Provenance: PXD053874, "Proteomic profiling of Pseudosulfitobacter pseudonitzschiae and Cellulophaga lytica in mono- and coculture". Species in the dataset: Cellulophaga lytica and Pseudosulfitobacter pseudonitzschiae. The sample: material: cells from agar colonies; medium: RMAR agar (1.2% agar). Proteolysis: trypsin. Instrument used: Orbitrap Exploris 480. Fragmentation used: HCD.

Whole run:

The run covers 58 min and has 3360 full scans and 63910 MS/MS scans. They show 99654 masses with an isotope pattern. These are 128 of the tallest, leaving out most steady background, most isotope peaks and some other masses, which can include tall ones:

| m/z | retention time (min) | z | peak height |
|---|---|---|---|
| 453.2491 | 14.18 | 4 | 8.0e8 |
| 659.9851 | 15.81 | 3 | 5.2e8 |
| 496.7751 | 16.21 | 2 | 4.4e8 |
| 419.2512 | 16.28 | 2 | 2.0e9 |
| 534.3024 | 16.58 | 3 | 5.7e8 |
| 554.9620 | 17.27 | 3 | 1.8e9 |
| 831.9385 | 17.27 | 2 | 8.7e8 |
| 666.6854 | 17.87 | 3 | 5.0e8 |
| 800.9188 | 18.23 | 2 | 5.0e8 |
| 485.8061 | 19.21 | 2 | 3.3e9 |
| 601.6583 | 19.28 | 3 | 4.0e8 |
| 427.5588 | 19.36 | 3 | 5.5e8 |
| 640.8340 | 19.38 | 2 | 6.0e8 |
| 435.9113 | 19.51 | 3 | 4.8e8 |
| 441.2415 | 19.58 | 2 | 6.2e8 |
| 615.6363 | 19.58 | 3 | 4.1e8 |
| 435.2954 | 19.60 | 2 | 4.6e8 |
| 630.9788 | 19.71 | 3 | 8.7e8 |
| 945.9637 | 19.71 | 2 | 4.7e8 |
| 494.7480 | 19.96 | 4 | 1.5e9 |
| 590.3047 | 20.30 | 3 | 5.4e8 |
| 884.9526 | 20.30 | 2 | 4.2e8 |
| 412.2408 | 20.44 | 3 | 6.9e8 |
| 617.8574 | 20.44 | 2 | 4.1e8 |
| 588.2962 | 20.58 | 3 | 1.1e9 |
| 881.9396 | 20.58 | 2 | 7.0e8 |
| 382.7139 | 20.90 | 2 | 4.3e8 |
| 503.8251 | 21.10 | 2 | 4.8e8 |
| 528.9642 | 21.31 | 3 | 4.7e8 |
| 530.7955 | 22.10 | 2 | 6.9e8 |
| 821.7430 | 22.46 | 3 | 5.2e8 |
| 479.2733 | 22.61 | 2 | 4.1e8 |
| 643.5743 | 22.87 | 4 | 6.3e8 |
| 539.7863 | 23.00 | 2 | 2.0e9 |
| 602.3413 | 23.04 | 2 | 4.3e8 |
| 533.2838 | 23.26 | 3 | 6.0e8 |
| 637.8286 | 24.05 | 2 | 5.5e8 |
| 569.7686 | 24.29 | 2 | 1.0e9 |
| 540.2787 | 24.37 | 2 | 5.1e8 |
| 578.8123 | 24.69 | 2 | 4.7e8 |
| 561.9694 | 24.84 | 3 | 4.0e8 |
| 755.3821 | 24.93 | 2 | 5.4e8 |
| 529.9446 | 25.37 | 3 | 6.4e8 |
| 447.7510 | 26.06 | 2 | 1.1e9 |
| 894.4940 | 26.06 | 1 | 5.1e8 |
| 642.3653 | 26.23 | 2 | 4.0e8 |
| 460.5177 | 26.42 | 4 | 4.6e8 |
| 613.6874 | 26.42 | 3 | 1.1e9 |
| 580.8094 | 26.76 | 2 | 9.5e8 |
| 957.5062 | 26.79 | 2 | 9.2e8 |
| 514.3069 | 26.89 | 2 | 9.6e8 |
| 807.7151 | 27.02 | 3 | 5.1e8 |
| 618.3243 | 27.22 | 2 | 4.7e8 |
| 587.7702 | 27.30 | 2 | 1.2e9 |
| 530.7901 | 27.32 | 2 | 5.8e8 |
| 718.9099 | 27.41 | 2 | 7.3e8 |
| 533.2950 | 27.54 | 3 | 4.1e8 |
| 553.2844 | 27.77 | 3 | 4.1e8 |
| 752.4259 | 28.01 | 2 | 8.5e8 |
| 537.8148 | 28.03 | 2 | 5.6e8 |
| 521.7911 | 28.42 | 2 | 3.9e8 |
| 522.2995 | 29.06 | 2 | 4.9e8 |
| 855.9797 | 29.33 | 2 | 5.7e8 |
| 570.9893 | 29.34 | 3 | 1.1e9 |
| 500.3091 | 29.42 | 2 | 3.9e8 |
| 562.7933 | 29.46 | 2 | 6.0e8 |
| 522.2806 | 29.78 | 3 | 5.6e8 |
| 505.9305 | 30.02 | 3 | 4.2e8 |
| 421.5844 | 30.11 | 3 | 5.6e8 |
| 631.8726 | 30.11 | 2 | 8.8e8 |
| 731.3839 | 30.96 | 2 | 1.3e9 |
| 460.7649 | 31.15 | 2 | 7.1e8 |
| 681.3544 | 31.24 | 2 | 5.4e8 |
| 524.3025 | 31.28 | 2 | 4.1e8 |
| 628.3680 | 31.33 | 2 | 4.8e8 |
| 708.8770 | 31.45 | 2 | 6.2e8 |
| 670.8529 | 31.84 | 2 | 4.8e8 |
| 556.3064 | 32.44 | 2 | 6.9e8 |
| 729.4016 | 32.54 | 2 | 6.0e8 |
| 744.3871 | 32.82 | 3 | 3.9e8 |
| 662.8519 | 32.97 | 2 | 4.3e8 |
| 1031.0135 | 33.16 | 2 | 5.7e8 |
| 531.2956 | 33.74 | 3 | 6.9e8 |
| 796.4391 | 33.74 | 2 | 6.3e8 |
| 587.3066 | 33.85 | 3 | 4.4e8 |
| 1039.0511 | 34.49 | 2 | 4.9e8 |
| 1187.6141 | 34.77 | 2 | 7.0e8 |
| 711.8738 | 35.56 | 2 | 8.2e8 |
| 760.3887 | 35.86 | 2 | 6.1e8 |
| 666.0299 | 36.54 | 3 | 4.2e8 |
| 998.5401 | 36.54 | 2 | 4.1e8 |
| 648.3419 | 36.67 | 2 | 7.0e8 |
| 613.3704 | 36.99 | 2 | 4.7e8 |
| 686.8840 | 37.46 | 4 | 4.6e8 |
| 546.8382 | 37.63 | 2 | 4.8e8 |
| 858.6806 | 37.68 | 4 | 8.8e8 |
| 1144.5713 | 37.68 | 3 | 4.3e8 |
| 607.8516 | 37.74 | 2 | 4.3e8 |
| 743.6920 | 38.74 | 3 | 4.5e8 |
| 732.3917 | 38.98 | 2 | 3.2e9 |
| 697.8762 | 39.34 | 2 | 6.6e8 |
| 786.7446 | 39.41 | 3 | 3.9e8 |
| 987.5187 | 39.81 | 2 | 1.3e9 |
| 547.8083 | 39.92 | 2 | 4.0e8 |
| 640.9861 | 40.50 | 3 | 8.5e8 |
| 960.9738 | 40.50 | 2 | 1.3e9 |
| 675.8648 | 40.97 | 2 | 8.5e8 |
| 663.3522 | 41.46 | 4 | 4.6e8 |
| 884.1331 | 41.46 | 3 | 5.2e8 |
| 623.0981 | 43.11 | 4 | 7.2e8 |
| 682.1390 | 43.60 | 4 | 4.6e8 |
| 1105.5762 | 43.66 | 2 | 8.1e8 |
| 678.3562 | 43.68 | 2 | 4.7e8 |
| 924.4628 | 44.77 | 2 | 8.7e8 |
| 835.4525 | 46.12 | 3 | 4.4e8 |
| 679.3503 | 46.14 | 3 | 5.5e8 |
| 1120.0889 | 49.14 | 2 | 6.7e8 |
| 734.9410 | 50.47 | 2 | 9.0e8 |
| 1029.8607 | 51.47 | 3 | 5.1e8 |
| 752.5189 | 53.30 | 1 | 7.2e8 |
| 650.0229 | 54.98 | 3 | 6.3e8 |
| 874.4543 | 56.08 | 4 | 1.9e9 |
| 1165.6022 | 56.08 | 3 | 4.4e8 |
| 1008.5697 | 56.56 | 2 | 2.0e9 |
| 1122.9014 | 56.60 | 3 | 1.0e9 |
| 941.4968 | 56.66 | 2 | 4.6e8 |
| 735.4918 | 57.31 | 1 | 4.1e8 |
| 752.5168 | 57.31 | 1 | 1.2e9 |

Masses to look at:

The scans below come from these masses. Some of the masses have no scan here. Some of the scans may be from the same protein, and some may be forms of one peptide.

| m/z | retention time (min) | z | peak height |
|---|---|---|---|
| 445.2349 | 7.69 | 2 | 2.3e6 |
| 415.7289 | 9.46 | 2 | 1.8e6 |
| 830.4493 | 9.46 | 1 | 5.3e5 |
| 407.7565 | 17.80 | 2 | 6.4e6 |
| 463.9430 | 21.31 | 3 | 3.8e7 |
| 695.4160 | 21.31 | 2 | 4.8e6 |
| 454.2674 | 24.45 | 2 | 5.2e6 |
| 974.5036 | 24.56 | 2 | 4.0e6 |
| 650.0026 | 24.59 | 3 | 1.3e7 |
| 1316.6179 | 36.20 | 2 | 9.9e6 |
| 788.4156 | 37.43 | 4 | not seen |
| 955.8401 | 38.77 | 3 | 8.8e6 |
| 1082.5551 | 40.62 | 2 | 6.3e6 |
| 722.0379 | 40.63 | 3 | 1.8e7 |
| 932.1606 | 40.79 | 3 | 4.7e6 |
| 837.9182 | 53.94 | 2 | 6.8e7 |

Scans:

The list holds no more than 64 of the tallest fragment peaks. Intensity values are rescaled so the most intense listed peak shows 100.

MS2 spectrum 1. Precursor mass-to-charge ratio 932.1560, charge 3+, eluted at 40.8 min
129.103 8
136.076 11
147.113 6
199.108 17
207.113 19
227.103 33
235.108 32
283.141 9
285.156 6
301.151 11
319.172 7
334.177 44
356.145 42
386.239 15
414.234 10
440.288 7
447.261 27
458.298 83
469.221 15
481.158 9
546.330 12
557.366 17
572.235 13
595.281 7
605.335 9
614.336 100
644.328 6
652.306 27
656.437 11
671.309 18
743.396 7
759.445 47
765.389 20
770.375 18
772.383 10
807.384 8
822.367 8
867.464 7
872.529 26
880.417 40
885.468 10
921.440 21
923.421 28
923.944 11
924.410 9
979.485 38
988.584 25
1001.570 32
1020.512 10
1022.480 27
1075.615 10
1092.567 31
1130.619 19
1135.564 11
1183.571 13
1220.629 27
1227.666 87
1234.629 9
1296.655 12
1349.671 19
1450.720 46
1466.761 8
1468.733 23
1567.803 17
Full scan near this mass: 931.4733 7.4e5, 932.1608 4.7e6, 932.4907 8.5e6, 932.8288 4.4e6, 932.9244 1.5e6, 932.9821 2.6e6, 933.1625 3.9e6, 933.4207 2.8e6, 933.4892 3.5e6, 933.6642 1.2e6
Annotation: y_1 147.11; y_4 458.30; y_5 557.37; y_6 656.44; y_7 759.45; y_8 872.53; y_9 1001.57; y_10 1130.62; y_11 1227.67; y_11(2+) 614.34; b_2 235.11; b_3 334.18; b_4 447.26; b_5 546.33; b_9 988.58; b_10 1075.62; b_13 1468.73; b_14 1567.80; y_1-H2O 129.10; y_4-H2O 440.29; y_11-H2O(2+) 605.34; b_13-H2O 1450.72; a_2 207.11; PT internal 199.11; PE internal 227.10; PEE internal 356.15; SYDD internal 481.16; PEEIC internal 572.24; PEEICV internal 671.31; Imm-Y 136.08
Best match: SFVLVTNKVSYDDVPEEICVVPTIK
Confidence: probable, 90%
Other candidates: -

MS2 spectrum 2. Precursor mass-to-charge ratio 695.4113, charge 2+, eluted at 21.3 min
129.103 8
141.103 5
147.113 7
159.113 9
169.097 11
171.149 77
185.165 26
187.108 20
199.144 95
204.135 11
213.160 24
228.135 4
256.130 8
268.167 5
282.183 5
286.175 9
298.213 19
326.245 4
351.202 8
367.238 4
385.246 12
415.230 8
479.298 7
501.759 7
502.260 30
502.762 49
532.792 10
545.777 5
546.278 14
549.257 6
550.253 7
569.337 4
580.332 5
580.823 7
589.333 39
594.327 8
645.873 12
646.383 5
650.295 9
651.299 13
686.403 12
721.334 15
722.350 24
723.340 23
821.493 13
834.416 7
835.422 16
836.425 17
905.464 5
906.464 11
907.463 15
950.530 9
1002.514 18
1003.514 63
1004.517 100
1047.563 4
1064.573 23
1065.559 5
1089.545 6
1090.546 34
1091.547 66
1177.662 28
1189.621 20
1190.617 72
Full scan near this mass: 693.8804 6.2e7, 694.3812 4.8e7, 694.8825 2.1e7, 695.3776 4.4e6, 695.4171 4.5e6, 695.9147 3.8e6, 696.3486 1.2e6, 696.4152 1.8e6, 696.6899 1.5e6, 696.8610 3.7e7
Annotation: y_1 147.11; y_2 204.14; y_3 351.20; y_4 479.30; y_5 594.33; y_7 821.49; y_8 950.53; y_9 1064.57; y_9(2+) 532.79; y_10 1177.66; y_10(2+) 589.33; y_11(2+) 645.87; b_2 213.16; b_3 326.25; b_5 569.34; y_1-H2O 129.10; y_2-NH3 187.11; y_10-H2O(2+) 580.33; y_10-NH3(2+) 580.82; a_2 185.17; p-H2O(2+) 686.40
Best match: VILNEVKDKFGK
Confidence: secure, 99%
Other candidates: -
Probably co-isolated: VVVSPAIATSDAEK, 2+, precursor 693.88. Ions: b_2 199.14; b_3 298.21; b_4 385.25; y_7 721.33; y_8 834.42; y_9 905.46; y_10 1002.51; y_11 1089.55

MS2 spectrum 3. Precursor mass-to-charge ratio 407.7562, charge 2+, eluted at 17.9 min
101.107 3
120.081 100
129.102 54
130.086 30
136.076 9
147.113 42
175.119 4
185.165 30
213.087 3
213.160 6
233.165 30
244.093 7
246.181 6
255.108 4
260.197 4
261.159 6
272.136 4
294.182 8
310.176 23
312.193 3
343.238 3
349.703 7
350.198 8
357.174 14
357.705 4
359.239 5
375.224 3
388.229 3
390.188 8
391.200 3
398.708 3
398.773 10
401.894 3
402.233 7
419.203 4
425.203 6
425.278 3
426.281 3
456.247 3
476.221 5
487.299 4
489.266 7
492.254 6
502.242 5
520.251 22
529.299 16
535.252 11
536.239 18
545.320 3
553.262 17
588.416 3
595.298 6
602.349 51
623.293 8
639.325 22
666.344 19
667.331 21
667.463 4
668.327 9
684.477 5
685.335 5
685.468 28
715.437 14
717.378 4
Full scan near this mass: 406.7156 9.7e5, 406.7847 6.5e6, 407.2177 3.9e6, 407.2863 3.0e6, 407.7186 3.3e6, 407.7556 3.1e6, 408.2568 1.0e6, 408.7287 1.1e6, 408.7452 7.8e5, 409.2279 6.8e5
Compared with scan 2, the neutral mass is about 575.31 Da lighter. Recurring here: that scan's b_2 and y_1. Shifted by that mass: scan 2's y_7 to 246.18 (y_2 here), y_8 to 375.22 (y_3 here), y_9 to 489.27 (y_4 here), y_10 to 602.35 (y_5 here).
Annotation: y_1 147.11; y_2 246.18; y_3 375.22; y_4 489.27; y_5 602.35; y_6 715.44; b_2 213.16; y_1-H2O 129.10; y_1-NH3 130.09; y_6-NH3(2+) 349.70; a_2 185.17; LNE internal 357.17; LNEV internal 456.25; Imm-K 101.11
Best match: VILNEVK
Confidence: uncertain, 50%
Other candidates: VILNDIK - uncertain, 45%
The fragments do not clearly separate these candidates.

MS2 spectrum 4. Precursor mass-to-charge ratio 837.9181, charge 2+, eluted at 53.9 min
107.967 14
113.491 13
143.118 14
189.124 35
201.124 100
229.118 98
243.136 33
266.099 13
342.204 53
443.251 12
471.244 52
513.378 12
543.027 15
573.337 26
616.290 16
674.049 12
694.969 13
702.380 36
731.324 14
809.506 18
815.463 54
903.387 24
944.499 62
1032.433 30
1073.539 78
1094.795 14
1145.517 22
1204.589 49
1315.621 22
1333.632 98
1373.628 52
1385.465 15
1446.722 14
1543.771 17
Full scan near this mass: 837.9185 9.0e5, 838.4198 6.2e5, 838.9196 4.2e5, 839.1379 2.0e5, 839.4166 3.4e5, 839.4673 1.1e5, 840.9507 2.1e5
Annotation: y_2 189.12; y_5 573.34; y_6 702.38; y_7 815.46; y_8 944.50; y_9 1073.54; y_10 1204.59; y_11 1333.63; y_12 1446.72; b_2 229.12; b_3 342.20; b_4 471.24; b_6 731.32; b_11 1373.63; y_11-H2O 1315.62; a_2 201.12; a_4 443.25; IE internal 243.14
Best match: DIIEMEEIERDLGI
Confidence: secure, 99%
Other candidates: -

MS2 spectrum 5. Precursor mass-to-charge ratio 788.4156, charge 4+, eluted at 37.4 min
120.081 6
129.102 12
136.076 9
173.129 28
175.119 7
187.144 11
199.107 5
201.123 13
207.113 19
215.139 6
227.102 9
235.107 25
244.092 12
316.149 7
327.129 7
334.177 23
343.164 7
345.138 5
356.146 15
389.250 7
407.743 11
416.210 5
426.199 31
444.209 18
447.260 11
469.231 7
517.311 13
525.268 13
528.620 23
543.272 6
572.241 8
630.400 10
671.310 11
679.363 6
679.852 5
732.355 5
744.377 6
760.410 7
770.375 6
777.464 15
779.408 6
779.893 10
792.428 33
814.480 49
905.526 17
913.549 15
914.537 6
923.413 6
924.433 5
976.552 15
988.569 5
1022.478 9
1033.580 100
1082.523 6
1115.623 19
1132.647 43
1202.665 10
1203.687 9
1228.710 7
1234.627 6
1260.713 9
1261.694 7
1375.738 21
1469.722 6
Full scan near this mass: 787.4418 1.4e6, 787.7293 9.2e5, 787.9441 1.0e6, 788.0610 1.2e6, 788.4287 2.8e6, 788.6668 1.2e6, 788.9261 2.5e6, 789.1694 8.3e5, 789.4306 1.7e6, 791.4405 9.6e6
Compared with scan 1, the neutral mass is about 356.19 Da heavier. Shared peaks include that scan's b_2, b_3 and b_4. Moved by the same mass, divided by the ion's charge: scan 1's y_4 to 814.48 (y_7 here), y_5 to 913.55 (y_8 here), y_7 to 1115.62 (y_10 here), y_8 to 1228.71 (y_11 here), y_11(2+) to 792.43 (y_14(2+) here).
Annotation: y_1 175.12; y_7 814.48; y_7(2+) 407.74; y_8 913.55; y_10 1115.62; y_11 1228.71; y_14(2+) 792.43; y_14(3+) 528.62; b_2 235.11; b_3 334.18; b_4 447.26; a_2 207.11; PEE internal 356.15; PEEI internal 469.23; PEEIC internal 572.24; PEEICV internal 671.31; Imm-F 120.08; Imm-Y 136.08
Best match: SFVLVTNKVSYDDVPEEICVVPTIKEAR
Confidence: probable, 90%
Other candidates: -

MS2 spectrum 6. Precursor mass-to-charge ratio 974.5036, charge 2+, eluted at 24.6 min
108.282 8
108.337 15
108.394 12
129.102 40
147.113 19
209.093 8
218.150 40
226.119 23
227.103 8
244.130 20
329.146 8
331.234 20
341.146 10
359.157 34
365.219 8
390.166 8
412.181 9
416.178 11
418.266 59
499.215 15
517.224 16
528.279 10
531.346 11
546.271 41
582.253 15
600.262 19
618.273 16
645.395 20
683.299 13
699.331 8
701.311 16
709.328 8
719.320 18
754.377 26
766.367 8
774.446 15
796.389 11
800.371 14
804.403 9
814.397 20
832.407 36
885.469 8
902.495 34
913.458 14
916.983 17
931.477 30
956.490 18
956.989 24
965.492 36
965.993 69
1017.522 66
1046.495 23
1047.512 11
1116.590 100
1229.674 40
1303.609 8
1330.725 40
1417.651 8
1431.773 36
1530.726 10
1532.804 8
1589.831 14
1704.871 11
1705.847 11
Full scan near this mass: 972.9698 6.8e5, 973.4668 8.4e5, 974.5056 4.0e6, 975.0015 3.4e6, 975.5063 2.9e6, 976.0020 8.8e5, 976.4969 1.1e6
Annotation: y_1 147.11; y_2 218.15; y_3 331.23; y_4 418.27; y_5 531.35; y_6 645.40; y_7 774.45; y_8 902.50; y_9 1017.52; y_10 1116.59; y_11 1229.67; y_12 1330.73; y_13 1431.77; y_14 1532.80; y_15 1589.83; y_16 1704.87; y_17(2+) 916.98; b_2 244.13; b_3 359.16; b_4 416.18; b_5 517.22; b_6 618.27; b_7 719.32; b_8 832.41; b_9 931.48; b_10 1046.50; b_12 1303.61; b_13 1417.65; b_13(2+) 709.33; b_14 1530.73; y_1-H2O 129.10; y_8-NH3 885.47; b_2-H2O 226.12; b_2-NH3 227.10; b_3-H2O 341.15; b_5-H2O 499.22; b_6-H2O 600.26; b_7-H2O 701.31; b_8-H2O 814.40; b_9-H2O 913.46; b_15-H2O(2+) 800.37; p-H2O(2+) 965.49; p-NH3(2+) 965.99
Best match: DKDGTTTIVDQENISLAK
Confidence: secure, 99%
Other candidates: -

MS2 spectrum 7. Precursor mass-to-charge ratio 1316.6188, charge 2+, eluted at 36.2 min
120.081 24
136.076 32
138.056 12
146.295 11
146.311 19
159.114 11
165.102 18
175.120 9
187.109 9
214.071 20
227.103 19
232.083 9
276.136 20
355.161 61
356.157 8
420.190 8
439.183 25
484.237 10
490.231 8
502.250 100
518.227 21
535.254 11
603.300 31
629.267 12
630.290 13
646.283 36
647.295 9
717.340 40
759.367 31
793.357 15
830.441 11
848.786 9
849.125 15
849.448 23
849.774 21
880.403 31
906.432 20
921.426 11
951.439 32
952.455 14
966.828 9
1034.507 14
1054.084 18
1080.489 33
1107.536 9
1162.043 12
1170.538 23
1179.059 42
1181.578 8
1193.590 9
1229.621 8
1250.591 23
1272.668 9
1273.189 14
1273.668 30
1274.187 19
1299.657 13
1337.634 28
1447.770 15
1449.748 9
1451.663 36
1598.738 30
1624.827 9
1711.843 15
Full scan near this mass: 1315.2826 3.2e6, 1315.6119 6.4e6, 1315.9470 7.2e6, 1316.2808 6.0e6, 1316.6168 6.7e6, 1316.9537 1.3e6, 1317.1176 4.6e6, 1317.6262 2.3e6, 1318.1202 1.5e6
Annotation: y_4 502.25; y_5 603.30; y_6 717.34; y_7 880.40; y_8 951.44; y_9 1080.49; y_10 1193.59; y_11 1250.59; y_12 1337.63; y_13 1451.66; y_14 1598.74; y_15 1711.84; y_20(2+) 1179.06; b_2 276.14; b_5 630.29; b_6 793.36; b_7 921.43; b_8 1034.51; b_9 1181.58; y_4-H2O 484.24; y_20-NH3(2+) 1170.54; b_3-NH3 356.16; PE internal 227.10; QPE internal 355.16; QYQ internal 420.19; PEQY internal 518.23; PEQYQ internal 646.28; PEQYQL internal 759.37; Imm-F 120.08; Imm-Y 136.08
Best match: FQPEQYQLFNSGIEAYNTPEEK
Confidence: secure, 99%
Other candidates: -

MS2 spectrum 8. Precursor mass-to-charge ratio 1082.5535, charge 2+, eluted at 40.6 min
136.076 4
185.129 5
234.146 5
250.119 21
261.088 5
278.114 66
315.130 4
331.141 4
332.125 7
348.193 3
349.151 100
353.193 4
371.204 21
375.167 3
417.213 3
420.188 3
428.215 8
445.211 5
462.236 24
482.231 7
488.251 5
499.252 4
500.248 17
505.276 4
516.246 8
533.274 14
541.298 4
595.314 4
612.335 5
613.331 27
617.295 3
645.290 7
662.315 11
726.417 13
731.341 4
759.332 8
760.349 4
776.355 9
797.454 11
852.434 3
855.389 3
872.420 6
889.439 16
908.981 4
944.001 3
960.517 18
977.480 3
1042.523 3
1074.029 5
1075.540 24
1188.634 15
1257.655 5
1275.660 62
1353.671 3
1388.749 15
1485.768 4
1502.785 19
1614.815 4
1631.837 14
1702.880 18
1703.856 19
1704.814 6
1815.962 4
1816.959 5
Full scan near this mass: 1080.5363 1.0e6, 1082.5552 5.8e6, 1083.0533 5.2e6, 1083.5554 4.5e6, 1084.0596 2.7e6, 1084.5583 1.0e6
Annotation: y_2 234.15; y_3 371.20; y_4 500.25; y_5 613.33; y_6 726.42; y_7 797.45; y_8 960.52; y_9 1075.54; y_10 1188.63; y_11 1275.66; y_12 1388.75; y_13 1502.79; y_14 1631.84; y_15 1702.88; y_16 1815.96; y_17(2+) 944.00; b_2 278.11; b_3 349.15; b_4 462.24; b_5 533.27; b_6 662.32; b_7 776.36; b_8 889.44; y_3-H2O 353.19; y_4-H2O 482.23; y_5-H2O 595.31; y_11-H2O 1257.66; y_13-NH3 1485.77; y_14-NH3 1614.82; b_2-NH3 261.09; b_3-H2O 331.14; b_3-NH3 332.13; b_4-NH3 445.21; b_5-NH3 516.25; b_6-NH3 645.29; b_7-NH3 759.33; b_8-NH3 872.42; a_2 250.12; a_5 505.28; p-NH3(2+) 1074.03; AL internal 185.13; AEN internal 315.13; YAL internal 348.19; LAEN internal 428.22; Imm-Y 136.08; y_16 M+1 1816.96
Best match: NYALAENISIDYAILEHSK
Confidence: secure, 99%
Other candidates: -

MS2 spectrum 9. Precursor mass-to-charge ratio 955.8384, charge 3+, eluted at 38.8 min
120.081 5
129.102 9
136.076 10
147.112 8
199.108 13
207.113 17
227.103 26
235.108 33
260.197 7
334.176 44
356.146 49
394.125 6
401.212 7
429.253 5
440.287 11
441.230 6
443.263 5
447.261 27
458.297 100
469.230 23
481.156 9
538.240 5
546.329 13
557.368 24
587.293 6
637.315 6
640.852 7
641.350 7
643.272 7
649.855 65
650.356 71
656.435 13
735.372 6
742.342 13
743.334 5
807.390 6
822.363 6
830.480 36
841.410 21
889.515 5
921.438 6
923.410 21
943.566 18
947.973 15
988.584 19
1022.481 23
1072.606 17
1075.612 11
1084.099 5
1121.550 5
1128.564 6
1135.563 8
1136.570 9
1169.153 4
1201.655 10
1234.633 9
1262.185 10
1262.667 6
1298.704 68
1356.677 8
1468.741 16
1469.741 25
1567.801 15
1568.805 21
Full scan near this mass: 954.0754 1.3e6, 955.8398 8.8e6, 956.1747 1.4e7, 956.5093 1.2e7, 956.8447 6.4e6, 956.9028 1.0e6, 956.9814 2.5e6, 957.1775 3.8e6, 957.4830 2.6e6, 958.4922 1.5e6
Relative to scan 1, the neutral mass is about 71.05 Da heavier. Shared peaks include that scan's b_9, b_10, b_13, b_14, y_1, y_4, y_5 and y_6. Shifted by that mass: that scan's y_7 to 830.48, y_8 to 943.57, y_9 to 1072.61, y_10 to 1201.66, y_11 to 1298.70.
Annotation: y_1 147.11; y_2 260.20; y_4 458.30; y_5 557.37; y_6 656.44; y_7 830.48; y_8 943.57; y_9 1072.61; y_10 1201.66; y_11 1298.70; y_11(2+) 649.86; b_2 235.11; b_3 334.18; b_4 447.26; b_5 546.33; b_8 889.52; b_9 988.58; b_10 1075.61; b_13 1468.74; b_14 1567.80; y_1-H2O 129.10; y_4-H2O 440.29; y_11-H2O(2+) 640.85; b_4-H2O 429.25; a_2 207.11; PT internal 199.11; PE internal 227.10; PEE internal 356.15; YDD internal 394.13; VTNK internal 443.26; PEEI internal 469.23; SYDD internal 481.16; PEEIC[+71.0371] internal 643.27; PEEIC[+71.0371]V internal 742.34; Imm-F 120.08; Imm-Y 136.08; y_11-H2O(2+) M+1 641.35; y_11(2+) M+1 650.36; b_13 M+1 1469.74; b_14 M+1 1568.81
Best match: SFVLVTNKVSYDDVPEEIC[+71.0371]VVPTIK
Confidence: probable, 90%
Other candidates: -

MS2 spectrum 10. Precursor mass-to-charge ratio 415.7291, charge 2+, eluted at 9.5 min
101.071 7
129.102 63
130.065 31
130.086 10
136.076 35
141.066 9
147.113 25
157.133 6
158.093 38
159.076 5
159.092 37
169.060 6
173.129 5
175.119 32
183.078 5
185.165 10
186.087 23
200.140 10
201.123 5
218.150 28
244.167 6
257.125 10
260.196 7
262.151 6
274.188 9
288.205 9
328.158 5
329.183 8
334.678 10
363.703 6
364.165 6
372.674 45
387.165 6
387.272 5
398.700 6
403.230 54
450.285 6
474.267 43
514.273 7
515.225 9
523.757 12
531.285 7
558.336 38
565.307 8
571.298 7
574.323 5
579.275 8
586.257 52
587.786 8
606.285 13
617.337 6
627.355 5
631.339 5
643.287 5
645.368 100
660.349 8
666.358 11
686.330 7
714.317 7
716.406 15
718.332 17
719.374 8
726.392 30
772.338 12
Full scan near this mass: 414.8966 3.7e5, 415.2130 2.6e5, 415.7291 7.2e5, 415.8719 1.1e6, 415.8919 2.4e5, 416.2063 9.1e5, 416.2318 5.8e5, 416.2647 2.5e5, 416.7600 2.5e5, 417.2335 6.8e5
Annotation: y_1 175.12; y_2 274.19; y_3 387.27; y_5 558.34; y_6 645.37; y_7 716.41; b_2 186.09; y_6-H2O 627.36; b_2-NH3 169.06; a_2 158.09
Best match: NASGNIVR
Confidence: secure, 99%
Other candidates: -
Probably co-isolated: AQRDDWAGQAK, 3+, precursor 415.87. Ions: y_1 147.11; y_2 218.15; y_4 403.23; y_5 474.27; b_5 586.26; y_6 660.35; b_6 772.34

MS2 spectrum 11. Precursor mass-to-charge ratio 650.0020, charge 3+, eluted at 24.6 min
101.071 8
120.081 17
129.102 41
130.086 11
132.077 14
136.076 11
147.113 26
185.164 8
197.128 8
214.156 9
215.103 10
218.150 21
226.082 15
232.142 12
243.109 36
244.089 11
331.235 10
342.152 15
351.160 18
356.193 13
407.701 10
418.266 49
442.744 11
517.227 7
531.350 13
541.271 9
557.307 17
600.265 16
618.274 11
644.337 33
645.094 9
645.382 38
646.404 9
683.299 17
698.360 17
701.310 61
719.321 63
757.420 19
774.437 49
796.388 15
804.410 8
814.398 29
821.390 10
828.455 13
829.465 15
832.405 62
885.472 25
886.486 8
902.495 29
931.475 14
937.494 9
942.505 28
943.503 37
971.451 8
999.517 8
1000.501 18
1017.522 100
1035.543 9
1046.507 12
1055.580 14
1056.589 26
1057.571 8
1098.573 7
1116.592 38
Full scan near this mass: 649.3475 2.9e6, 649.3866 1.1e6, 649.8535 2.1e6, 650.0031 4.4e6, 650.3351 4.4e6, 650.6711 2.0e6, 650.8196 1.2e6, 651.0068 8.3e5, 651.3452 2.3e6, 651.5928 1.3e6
Same neutral mass as scan 6, in a different charge state and at about the same time. Recurring here: that scan's y_2, y_3, y_4, y_5, y_7, y_8, y_9 and y_10.
Annotation: y_1 147.11; y_2 218.15; y_3 331.24; y_4 418.27; y_5 531.35; y_7 774.44; y_8 902.50; y_9 1017.52; y_10 1116.59; b_5 517.23; b_6 618.27; b_7 719.32; b_8 832.41; b_9 931.48; b_10 1046.51; y_1-H2O 129.10; y_1-NH3 130.09; y_8-NH3 885.47; y_8-H2O(2+) 442.74; y_9-H2O 999.52; y_9-NH3 1000.50; y_10-H2O 1098.57; b_6-H2O 600.27; b_7-H2O 701.31; b_7-H2O(2+) 351.16; b_8-H2O 814.40; b_8-H2O(2+) 407.70; a_8 804.41; VD internal 215.10; Imm-Q 101.07
Best match: DKDGTTTIVDQENISLAK
Confidence: secure, 99%
Other candidates: -

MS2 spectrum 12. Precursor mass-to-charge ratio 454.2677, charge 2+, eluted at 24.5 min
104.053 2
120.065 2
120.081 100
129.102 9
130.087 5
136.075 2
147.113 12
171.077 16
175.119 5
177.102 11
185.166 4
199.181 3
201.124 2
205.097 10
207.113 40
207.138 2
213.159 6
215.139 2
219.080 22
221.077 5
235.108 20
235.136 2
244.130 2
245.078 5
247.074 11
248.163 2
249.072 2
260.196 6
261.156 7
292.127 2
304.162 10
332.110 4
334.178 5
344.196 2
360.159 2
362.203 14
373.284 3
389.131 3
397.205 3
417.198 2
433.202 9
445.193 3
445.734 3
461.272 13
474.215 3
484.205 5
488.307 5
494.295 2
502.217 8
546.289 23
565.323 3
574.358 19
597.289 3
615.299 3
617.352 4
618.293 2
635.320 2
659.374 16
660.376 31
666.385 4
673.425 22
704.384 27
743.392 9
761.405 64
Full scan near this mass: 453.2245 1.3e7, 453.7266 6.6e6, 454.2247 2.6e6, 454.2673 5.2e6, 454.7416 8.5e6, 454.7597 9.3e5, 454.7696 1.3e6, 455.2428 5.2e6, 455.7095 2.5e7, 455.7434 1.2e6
Relative to scan 1, this peptide measures about 1886.93 Da lighter. Recurring here: that scan's b_2, b_3 and y_1.
Annotation: y_1 147.11; y_2 261.16; y_3 362.20; y_4 461.27; y_5 574.36; y_6 673.43; b_2 235.11; b_3 334.18; y_1-H2O 129.10; y_1-NH3 130.09; y_2-NH3 244.13; y_3-H2O 344.20; a_2 207.11; VL-CO internal 185.17; VT internal 201.12; VL internal 213.16; Imm-F 120.08
Best match: SFVLVTNK
Confidence: secure, 99%
Other candidates: -
Probably co-isolated: FGSEDLIK, 2+, precursor 454.74. Ions: b_2 205.10; y_2 260.20; b_3 292.13; y_3 373.28; y_4 488.31; y_5 617.35; y_6 704.38; y_7 761.41

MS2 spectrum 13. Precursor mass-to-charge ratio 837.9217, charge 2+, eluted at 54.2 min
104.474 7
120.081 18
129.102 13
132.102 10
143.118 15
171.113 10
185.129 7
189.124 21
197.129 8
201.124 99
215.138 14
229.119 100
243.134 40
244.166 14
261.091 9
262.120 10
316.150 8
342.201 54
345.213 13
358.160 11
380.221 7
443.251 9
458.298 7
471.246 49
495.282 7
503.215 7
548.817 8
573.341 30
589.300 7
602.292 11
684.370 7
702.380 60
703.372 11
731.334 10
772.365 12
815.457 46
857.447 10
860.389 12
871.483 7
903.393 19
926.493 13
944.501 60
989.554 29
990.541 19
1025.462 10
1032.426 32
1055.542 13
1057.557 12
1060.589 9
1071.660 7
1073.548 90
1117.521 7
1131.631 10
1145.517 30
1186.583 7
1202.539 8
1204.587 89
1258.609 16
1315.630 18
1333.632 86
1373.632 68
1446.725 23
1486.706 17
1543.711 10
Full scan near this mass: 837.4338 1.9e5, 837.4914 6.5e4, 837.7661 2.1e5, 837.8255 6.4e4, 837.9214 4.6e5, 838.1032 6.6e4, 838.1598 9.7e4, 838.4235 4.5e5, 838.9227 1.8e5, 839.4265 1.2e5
The same precursor as scan 4 and at about the same time. Shared peaks include that scan's y_5, y_6, y_7, y_8, y_9, y_10, y_11 and y_12.
Annotation: y_1 132.10; y_2 189.12; y_5 573.34; y_6 702.38; y_7 815.46; y_8 944.50; y_9 1073.55; y_10 1204.59; y_11 1333.63; y_12 1446.73; b_2 229.12; b_3 342.20; b_4 471.25; b_5 602.29; b_6 731.33; b_10 1258.61; b_11 1373.63; b_12 1486.71; b_13 1543.71; b_13(2+) 772.37; y_2-H2O 171.11; y_6-H2O 684.37; y_8-H2O 926.49; y_9-H2O 1055.54; y_10-H2O 1186.58; y_11-H2O 1315.63; a_2 201.12; a_4 443.25; IE-CO internal 215.14; IE internal 243.13; EM internal 261.09; IEME internal 503.22
Best match: DIIEMEEIERDLGI
Confidence: secure, 99%
Other candidates: -
Probably co-isolated: FNVDTSFVDITTIDAVENAITPK, 3+, precursor 837.43. Ions: y_2 244.17; b_2 262.12; y_3 345.21; y_4 458.30; b_9 1025.46; y_10 1057.56

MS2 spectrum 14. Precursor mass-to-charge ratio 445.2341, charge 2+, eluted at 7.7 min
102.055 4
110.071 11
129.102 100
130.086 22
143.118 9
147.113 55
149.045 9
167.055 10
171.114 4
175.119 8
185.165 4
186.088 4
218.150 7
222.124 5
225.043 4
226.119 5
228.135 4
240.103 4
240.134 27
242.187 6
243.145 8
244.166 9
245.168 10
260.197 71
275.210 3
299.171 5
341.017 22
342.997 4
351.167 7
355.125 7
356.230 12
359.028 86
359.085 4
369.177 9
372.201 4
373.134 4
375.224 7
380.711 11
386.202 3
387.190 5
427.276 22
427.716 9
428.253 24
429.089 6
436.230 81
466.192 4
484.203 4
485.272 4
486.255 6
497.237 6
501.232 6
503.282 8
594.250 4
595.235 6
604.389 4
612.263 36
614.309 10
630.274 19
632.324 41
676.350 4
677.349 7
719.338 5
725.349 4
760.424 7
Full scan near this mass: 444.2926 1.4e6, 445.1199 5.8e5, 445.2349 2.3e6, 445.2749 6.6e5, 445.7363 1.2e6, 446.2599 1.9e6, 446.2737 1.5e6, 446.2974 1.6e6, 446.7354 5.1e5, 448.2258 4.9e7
Annotation: y_1 147.11; y_2 260.20; y_3 375.22; y_4 503.28; y_5 632.32; y_6 760.42; y_6(2+) 380.71; b_3 387.19; b_5 630.27; y_1-H2O 129.10; y_1-NH3 130.09; y_2-H2O 242.19; y_4-H2O 485.27; y_4-NH3 486.26; y_5-H2O 614.31; y_6-NH3(2+) 372.20; b_2-H2O 240.13; b_3-H2O 369.18; b_4-H2O 497.24; b_5-H2O 612.26; b_6-H2O 725.35; a_1 102.06; p-H2O(2+) 436.23; EQD-H2O internal 355.13; EQD internal 373.13; KEQ internal 386.20; KEQD internal 501.23
Best match: EKEQDIK
Confidence: secure, 99%
Other candidates: -

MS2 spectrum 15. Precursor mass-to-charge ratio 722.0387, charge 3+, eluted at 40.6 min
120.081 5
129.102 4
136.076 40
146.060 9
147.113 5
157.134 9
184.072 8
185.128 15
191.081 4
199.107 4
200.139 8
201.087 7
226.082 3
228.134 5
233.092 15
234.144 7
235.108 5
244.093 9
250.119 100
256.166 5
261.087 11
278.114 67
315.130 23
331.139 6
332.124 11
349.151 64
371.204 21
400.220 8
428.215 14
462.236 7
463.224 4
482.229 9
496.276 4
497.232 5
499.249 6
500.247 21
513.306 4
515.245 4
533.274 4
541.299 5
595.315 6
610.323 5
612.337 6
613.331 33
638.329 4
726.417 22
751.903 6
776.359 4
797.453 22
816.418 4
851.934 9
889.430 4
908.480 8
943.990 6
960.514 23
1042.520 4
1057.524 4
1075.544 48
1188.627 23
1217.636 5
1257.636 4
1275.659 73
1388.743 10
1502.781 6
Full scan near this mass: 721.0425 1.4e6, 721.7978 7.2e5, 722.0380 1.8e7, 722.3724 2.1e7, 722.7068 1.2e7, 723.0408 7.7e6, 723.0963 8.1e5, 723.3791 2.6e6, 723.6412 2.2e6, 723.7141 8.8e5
The same neutral mass as scan 8, at another charge and at about the same time. Shared peaks include that scan's y_7, y_8, y_9, y_10, y_11, y_12, y_13 and y_17(2+).
Annotation: y_1 147.11; y_2 234.14; y_3 371.20; y_4 500.25; y_5 613.33; y_6 726.42; y_7 797.45; y_8 960.51; y_9 1075.54; y_10 1188.63; y_11 1275.66; y_11(2+) 638.33; y_12 1388.74; y_13 1502.78; y_13(2+) 751.90; y_14(2+) 816.42; y_15(2+) 851.93; y_16(2+) 908.48; y_17(2+) 943.99; b_2 278.11; b_3 349.15; b_4 462.24; b_5 533.27; b_7 776.36; y_1-H2O 129.10; y_5-H2O 595.32; y_9-H2O 1057.52; b_2-NH3 261.09; b_3-H2O 331.14; b_3-NH3 332.12; a_2 250.12; AL-CO internal 157.13; AL internal 185.13; NI-CO internal 200.14; AE internal 201.09; EN-H2O internal 226.08; NI internal 228.13; YA internal 235.11; EN internal 244.09; ALA internal 256.17; AEN internal 315.13; LAEN internal 428.22; Imm-Y 136.08
Best match: NYALAENISIDYAILEHSK
Confidence: secure, 99%
Other candidates: -

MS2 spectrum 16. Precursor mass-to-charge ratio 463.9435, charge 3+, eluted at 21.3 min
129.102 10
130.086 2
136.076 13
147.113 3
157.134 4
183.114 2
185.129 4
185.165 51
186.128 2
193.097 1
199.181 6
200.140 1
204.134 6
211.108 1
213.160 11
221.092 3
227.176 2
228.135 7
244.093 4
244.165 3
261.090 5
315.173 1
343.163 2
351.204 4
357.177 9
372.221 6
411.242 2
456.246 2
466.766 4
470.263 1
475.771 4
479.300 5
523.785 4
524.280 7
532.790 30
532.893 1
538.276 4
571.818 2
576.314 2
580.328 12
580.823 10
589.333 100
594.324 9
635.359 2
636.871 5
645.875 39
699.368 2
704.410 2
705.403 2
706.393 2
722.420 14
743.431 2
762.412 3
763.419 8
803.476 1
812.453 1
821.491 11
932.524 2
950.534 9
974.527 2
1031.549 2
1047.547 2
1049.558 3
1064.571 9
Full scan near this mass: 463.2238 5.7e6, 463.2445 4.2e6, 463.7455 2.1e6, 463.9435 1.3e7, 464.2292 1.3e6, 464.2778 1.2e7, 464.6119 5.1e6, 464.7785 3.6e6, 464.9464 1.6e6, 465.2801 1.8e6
Same neutral mass as scan 2, in a different charge state and at about the same time. The peaks in common include that scan's y_4, y_5, y_7, y_8, y_9, y_9(2+), y_10(2+) and y_11(2+).
Annotation: y_1 147.11; y_2 204.13; y_3 351.20; y_4 479.30; y_5 594.32; y_6 722.42; y_7 821.49; y_8 950.53; y_8(2+) 475.77; y_9 1064.57; y_9(2+) 532.79; y_10(2+) 589.33; y_11(2+) 645.88; b_2 213.16; y_1-H2O 129.10; y_1-NH3 130.09; y_5-H2O 576.31; y_6-H2O 704.41; y_7-H2O 803.48; y_8-H2O 932.52; y_8-H2O(2+) 466.77; y_9-NH3 1047.55; y_9-H2O(2+) 523.79; y_9-NH3(2+) 524.28; y_10-H2O(2+) 580.33; y_10-NH3(2+) 580.82; y_11-H2O(2+) 636.87; a_2 185.17; IL-CO internal 199.18; LN-CO internal 200.14; IL internal 227.18; LN internal 228.14; NE internal 244.09; NEV internal 343.16; LNE internal 357.18; LNEV internal 456.25; ILNE internal 470.26
Best match: VILNEVKDKFGK
Confidence: secure, 99%
Other candidates: -

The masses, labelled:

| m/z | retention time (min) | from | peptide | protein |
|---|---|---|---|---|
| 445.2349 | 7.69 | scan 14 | EKEQDIK | mannose-1-phosphate guanylyltransferase (F0REC2) |
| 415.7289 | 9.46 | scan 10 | NASGNIVR | mannose-1-phosphate guanylyltransferase (F0REC2) |
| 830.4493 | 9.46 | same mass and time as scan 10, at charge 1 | NASGNIVR | mannose-1-phosphate guanylyltransferase (F0REC2) |
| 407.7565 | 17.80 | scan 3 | VILNEVK (uncertain) | mannose-1-phosphate guanylyltransferase (F0REC2), if the peptide is right |
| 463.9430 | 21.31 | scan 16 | VILNEVKDKFGK | mannose-1-phosphate guanylyltransferase (F0REC2) |
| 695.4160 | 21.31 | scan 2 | VILNEVKDKFGK | mannose-1-phosphate guanylyltransferase (F0REC2) |
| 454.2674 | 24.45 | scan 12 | SFVLVTNK | Uncharacterized protein (F0RGI5) |
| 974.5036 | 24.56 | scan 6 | DKDGTTTIVDQENISLAK | Uncharacterized protein (F0RGI5) |
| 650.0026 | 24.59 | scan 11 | DKDGTTTIVDQENISLAK | Uncharacterized protein (F0RGI5) |
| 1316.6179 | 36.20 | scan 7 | FQPEQYQLFNSGIEAYNTPEEK | mannose-1-phosphate guanylyltransferase (F0REC2) |
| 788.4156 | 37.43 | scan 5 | SFVLVTNKVSYDDVPEEICVVPTIKEAR | Uncharacterized protein (F0RGI5) |
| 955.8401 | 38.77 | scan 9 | SFVLVTNKVSYDDVPEEIC[+71.0371]VVPTIK | Uncharacterized protein (F0RGI5) |
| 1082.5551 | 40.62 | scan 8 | NYALAENISIDYAILEHSK | mannose-1-phosphate guanylyltransferase (F0REC2) |
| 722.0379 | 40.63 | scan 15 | NYALAENISIDYAILEHSK | mannose-1-phosphate guanylyltransferase (F0REC2) |
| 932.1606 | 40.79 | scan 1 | SFVLVTNKVSYDDVPEEICVVPTIK | Uncharacterized protein (F0RGI5) |
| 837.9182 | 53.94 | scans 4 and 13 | DIIEMEEIERDLGI | Uncharacterized protein (F0RGI5) |

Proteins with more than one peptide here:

- Scans 1, 4, 5, 6, 9, 11, 12 and 13: 5 peptides of Uncharacterized protein (Celly_0175, F0RGI5). These scans cover residues 4-21 and 69-110 of its 110 residues.
- Scans 2, 7, 8, 10, 14, 15 and 16: 5 peptides of mannose-1-phosphate guanylyltransferase (Celly_2076, F0REC2). These scans cover residues 214-235, 241-259, 301-308 and 338-356 of its 356 residues. Scan 3 may belong here too.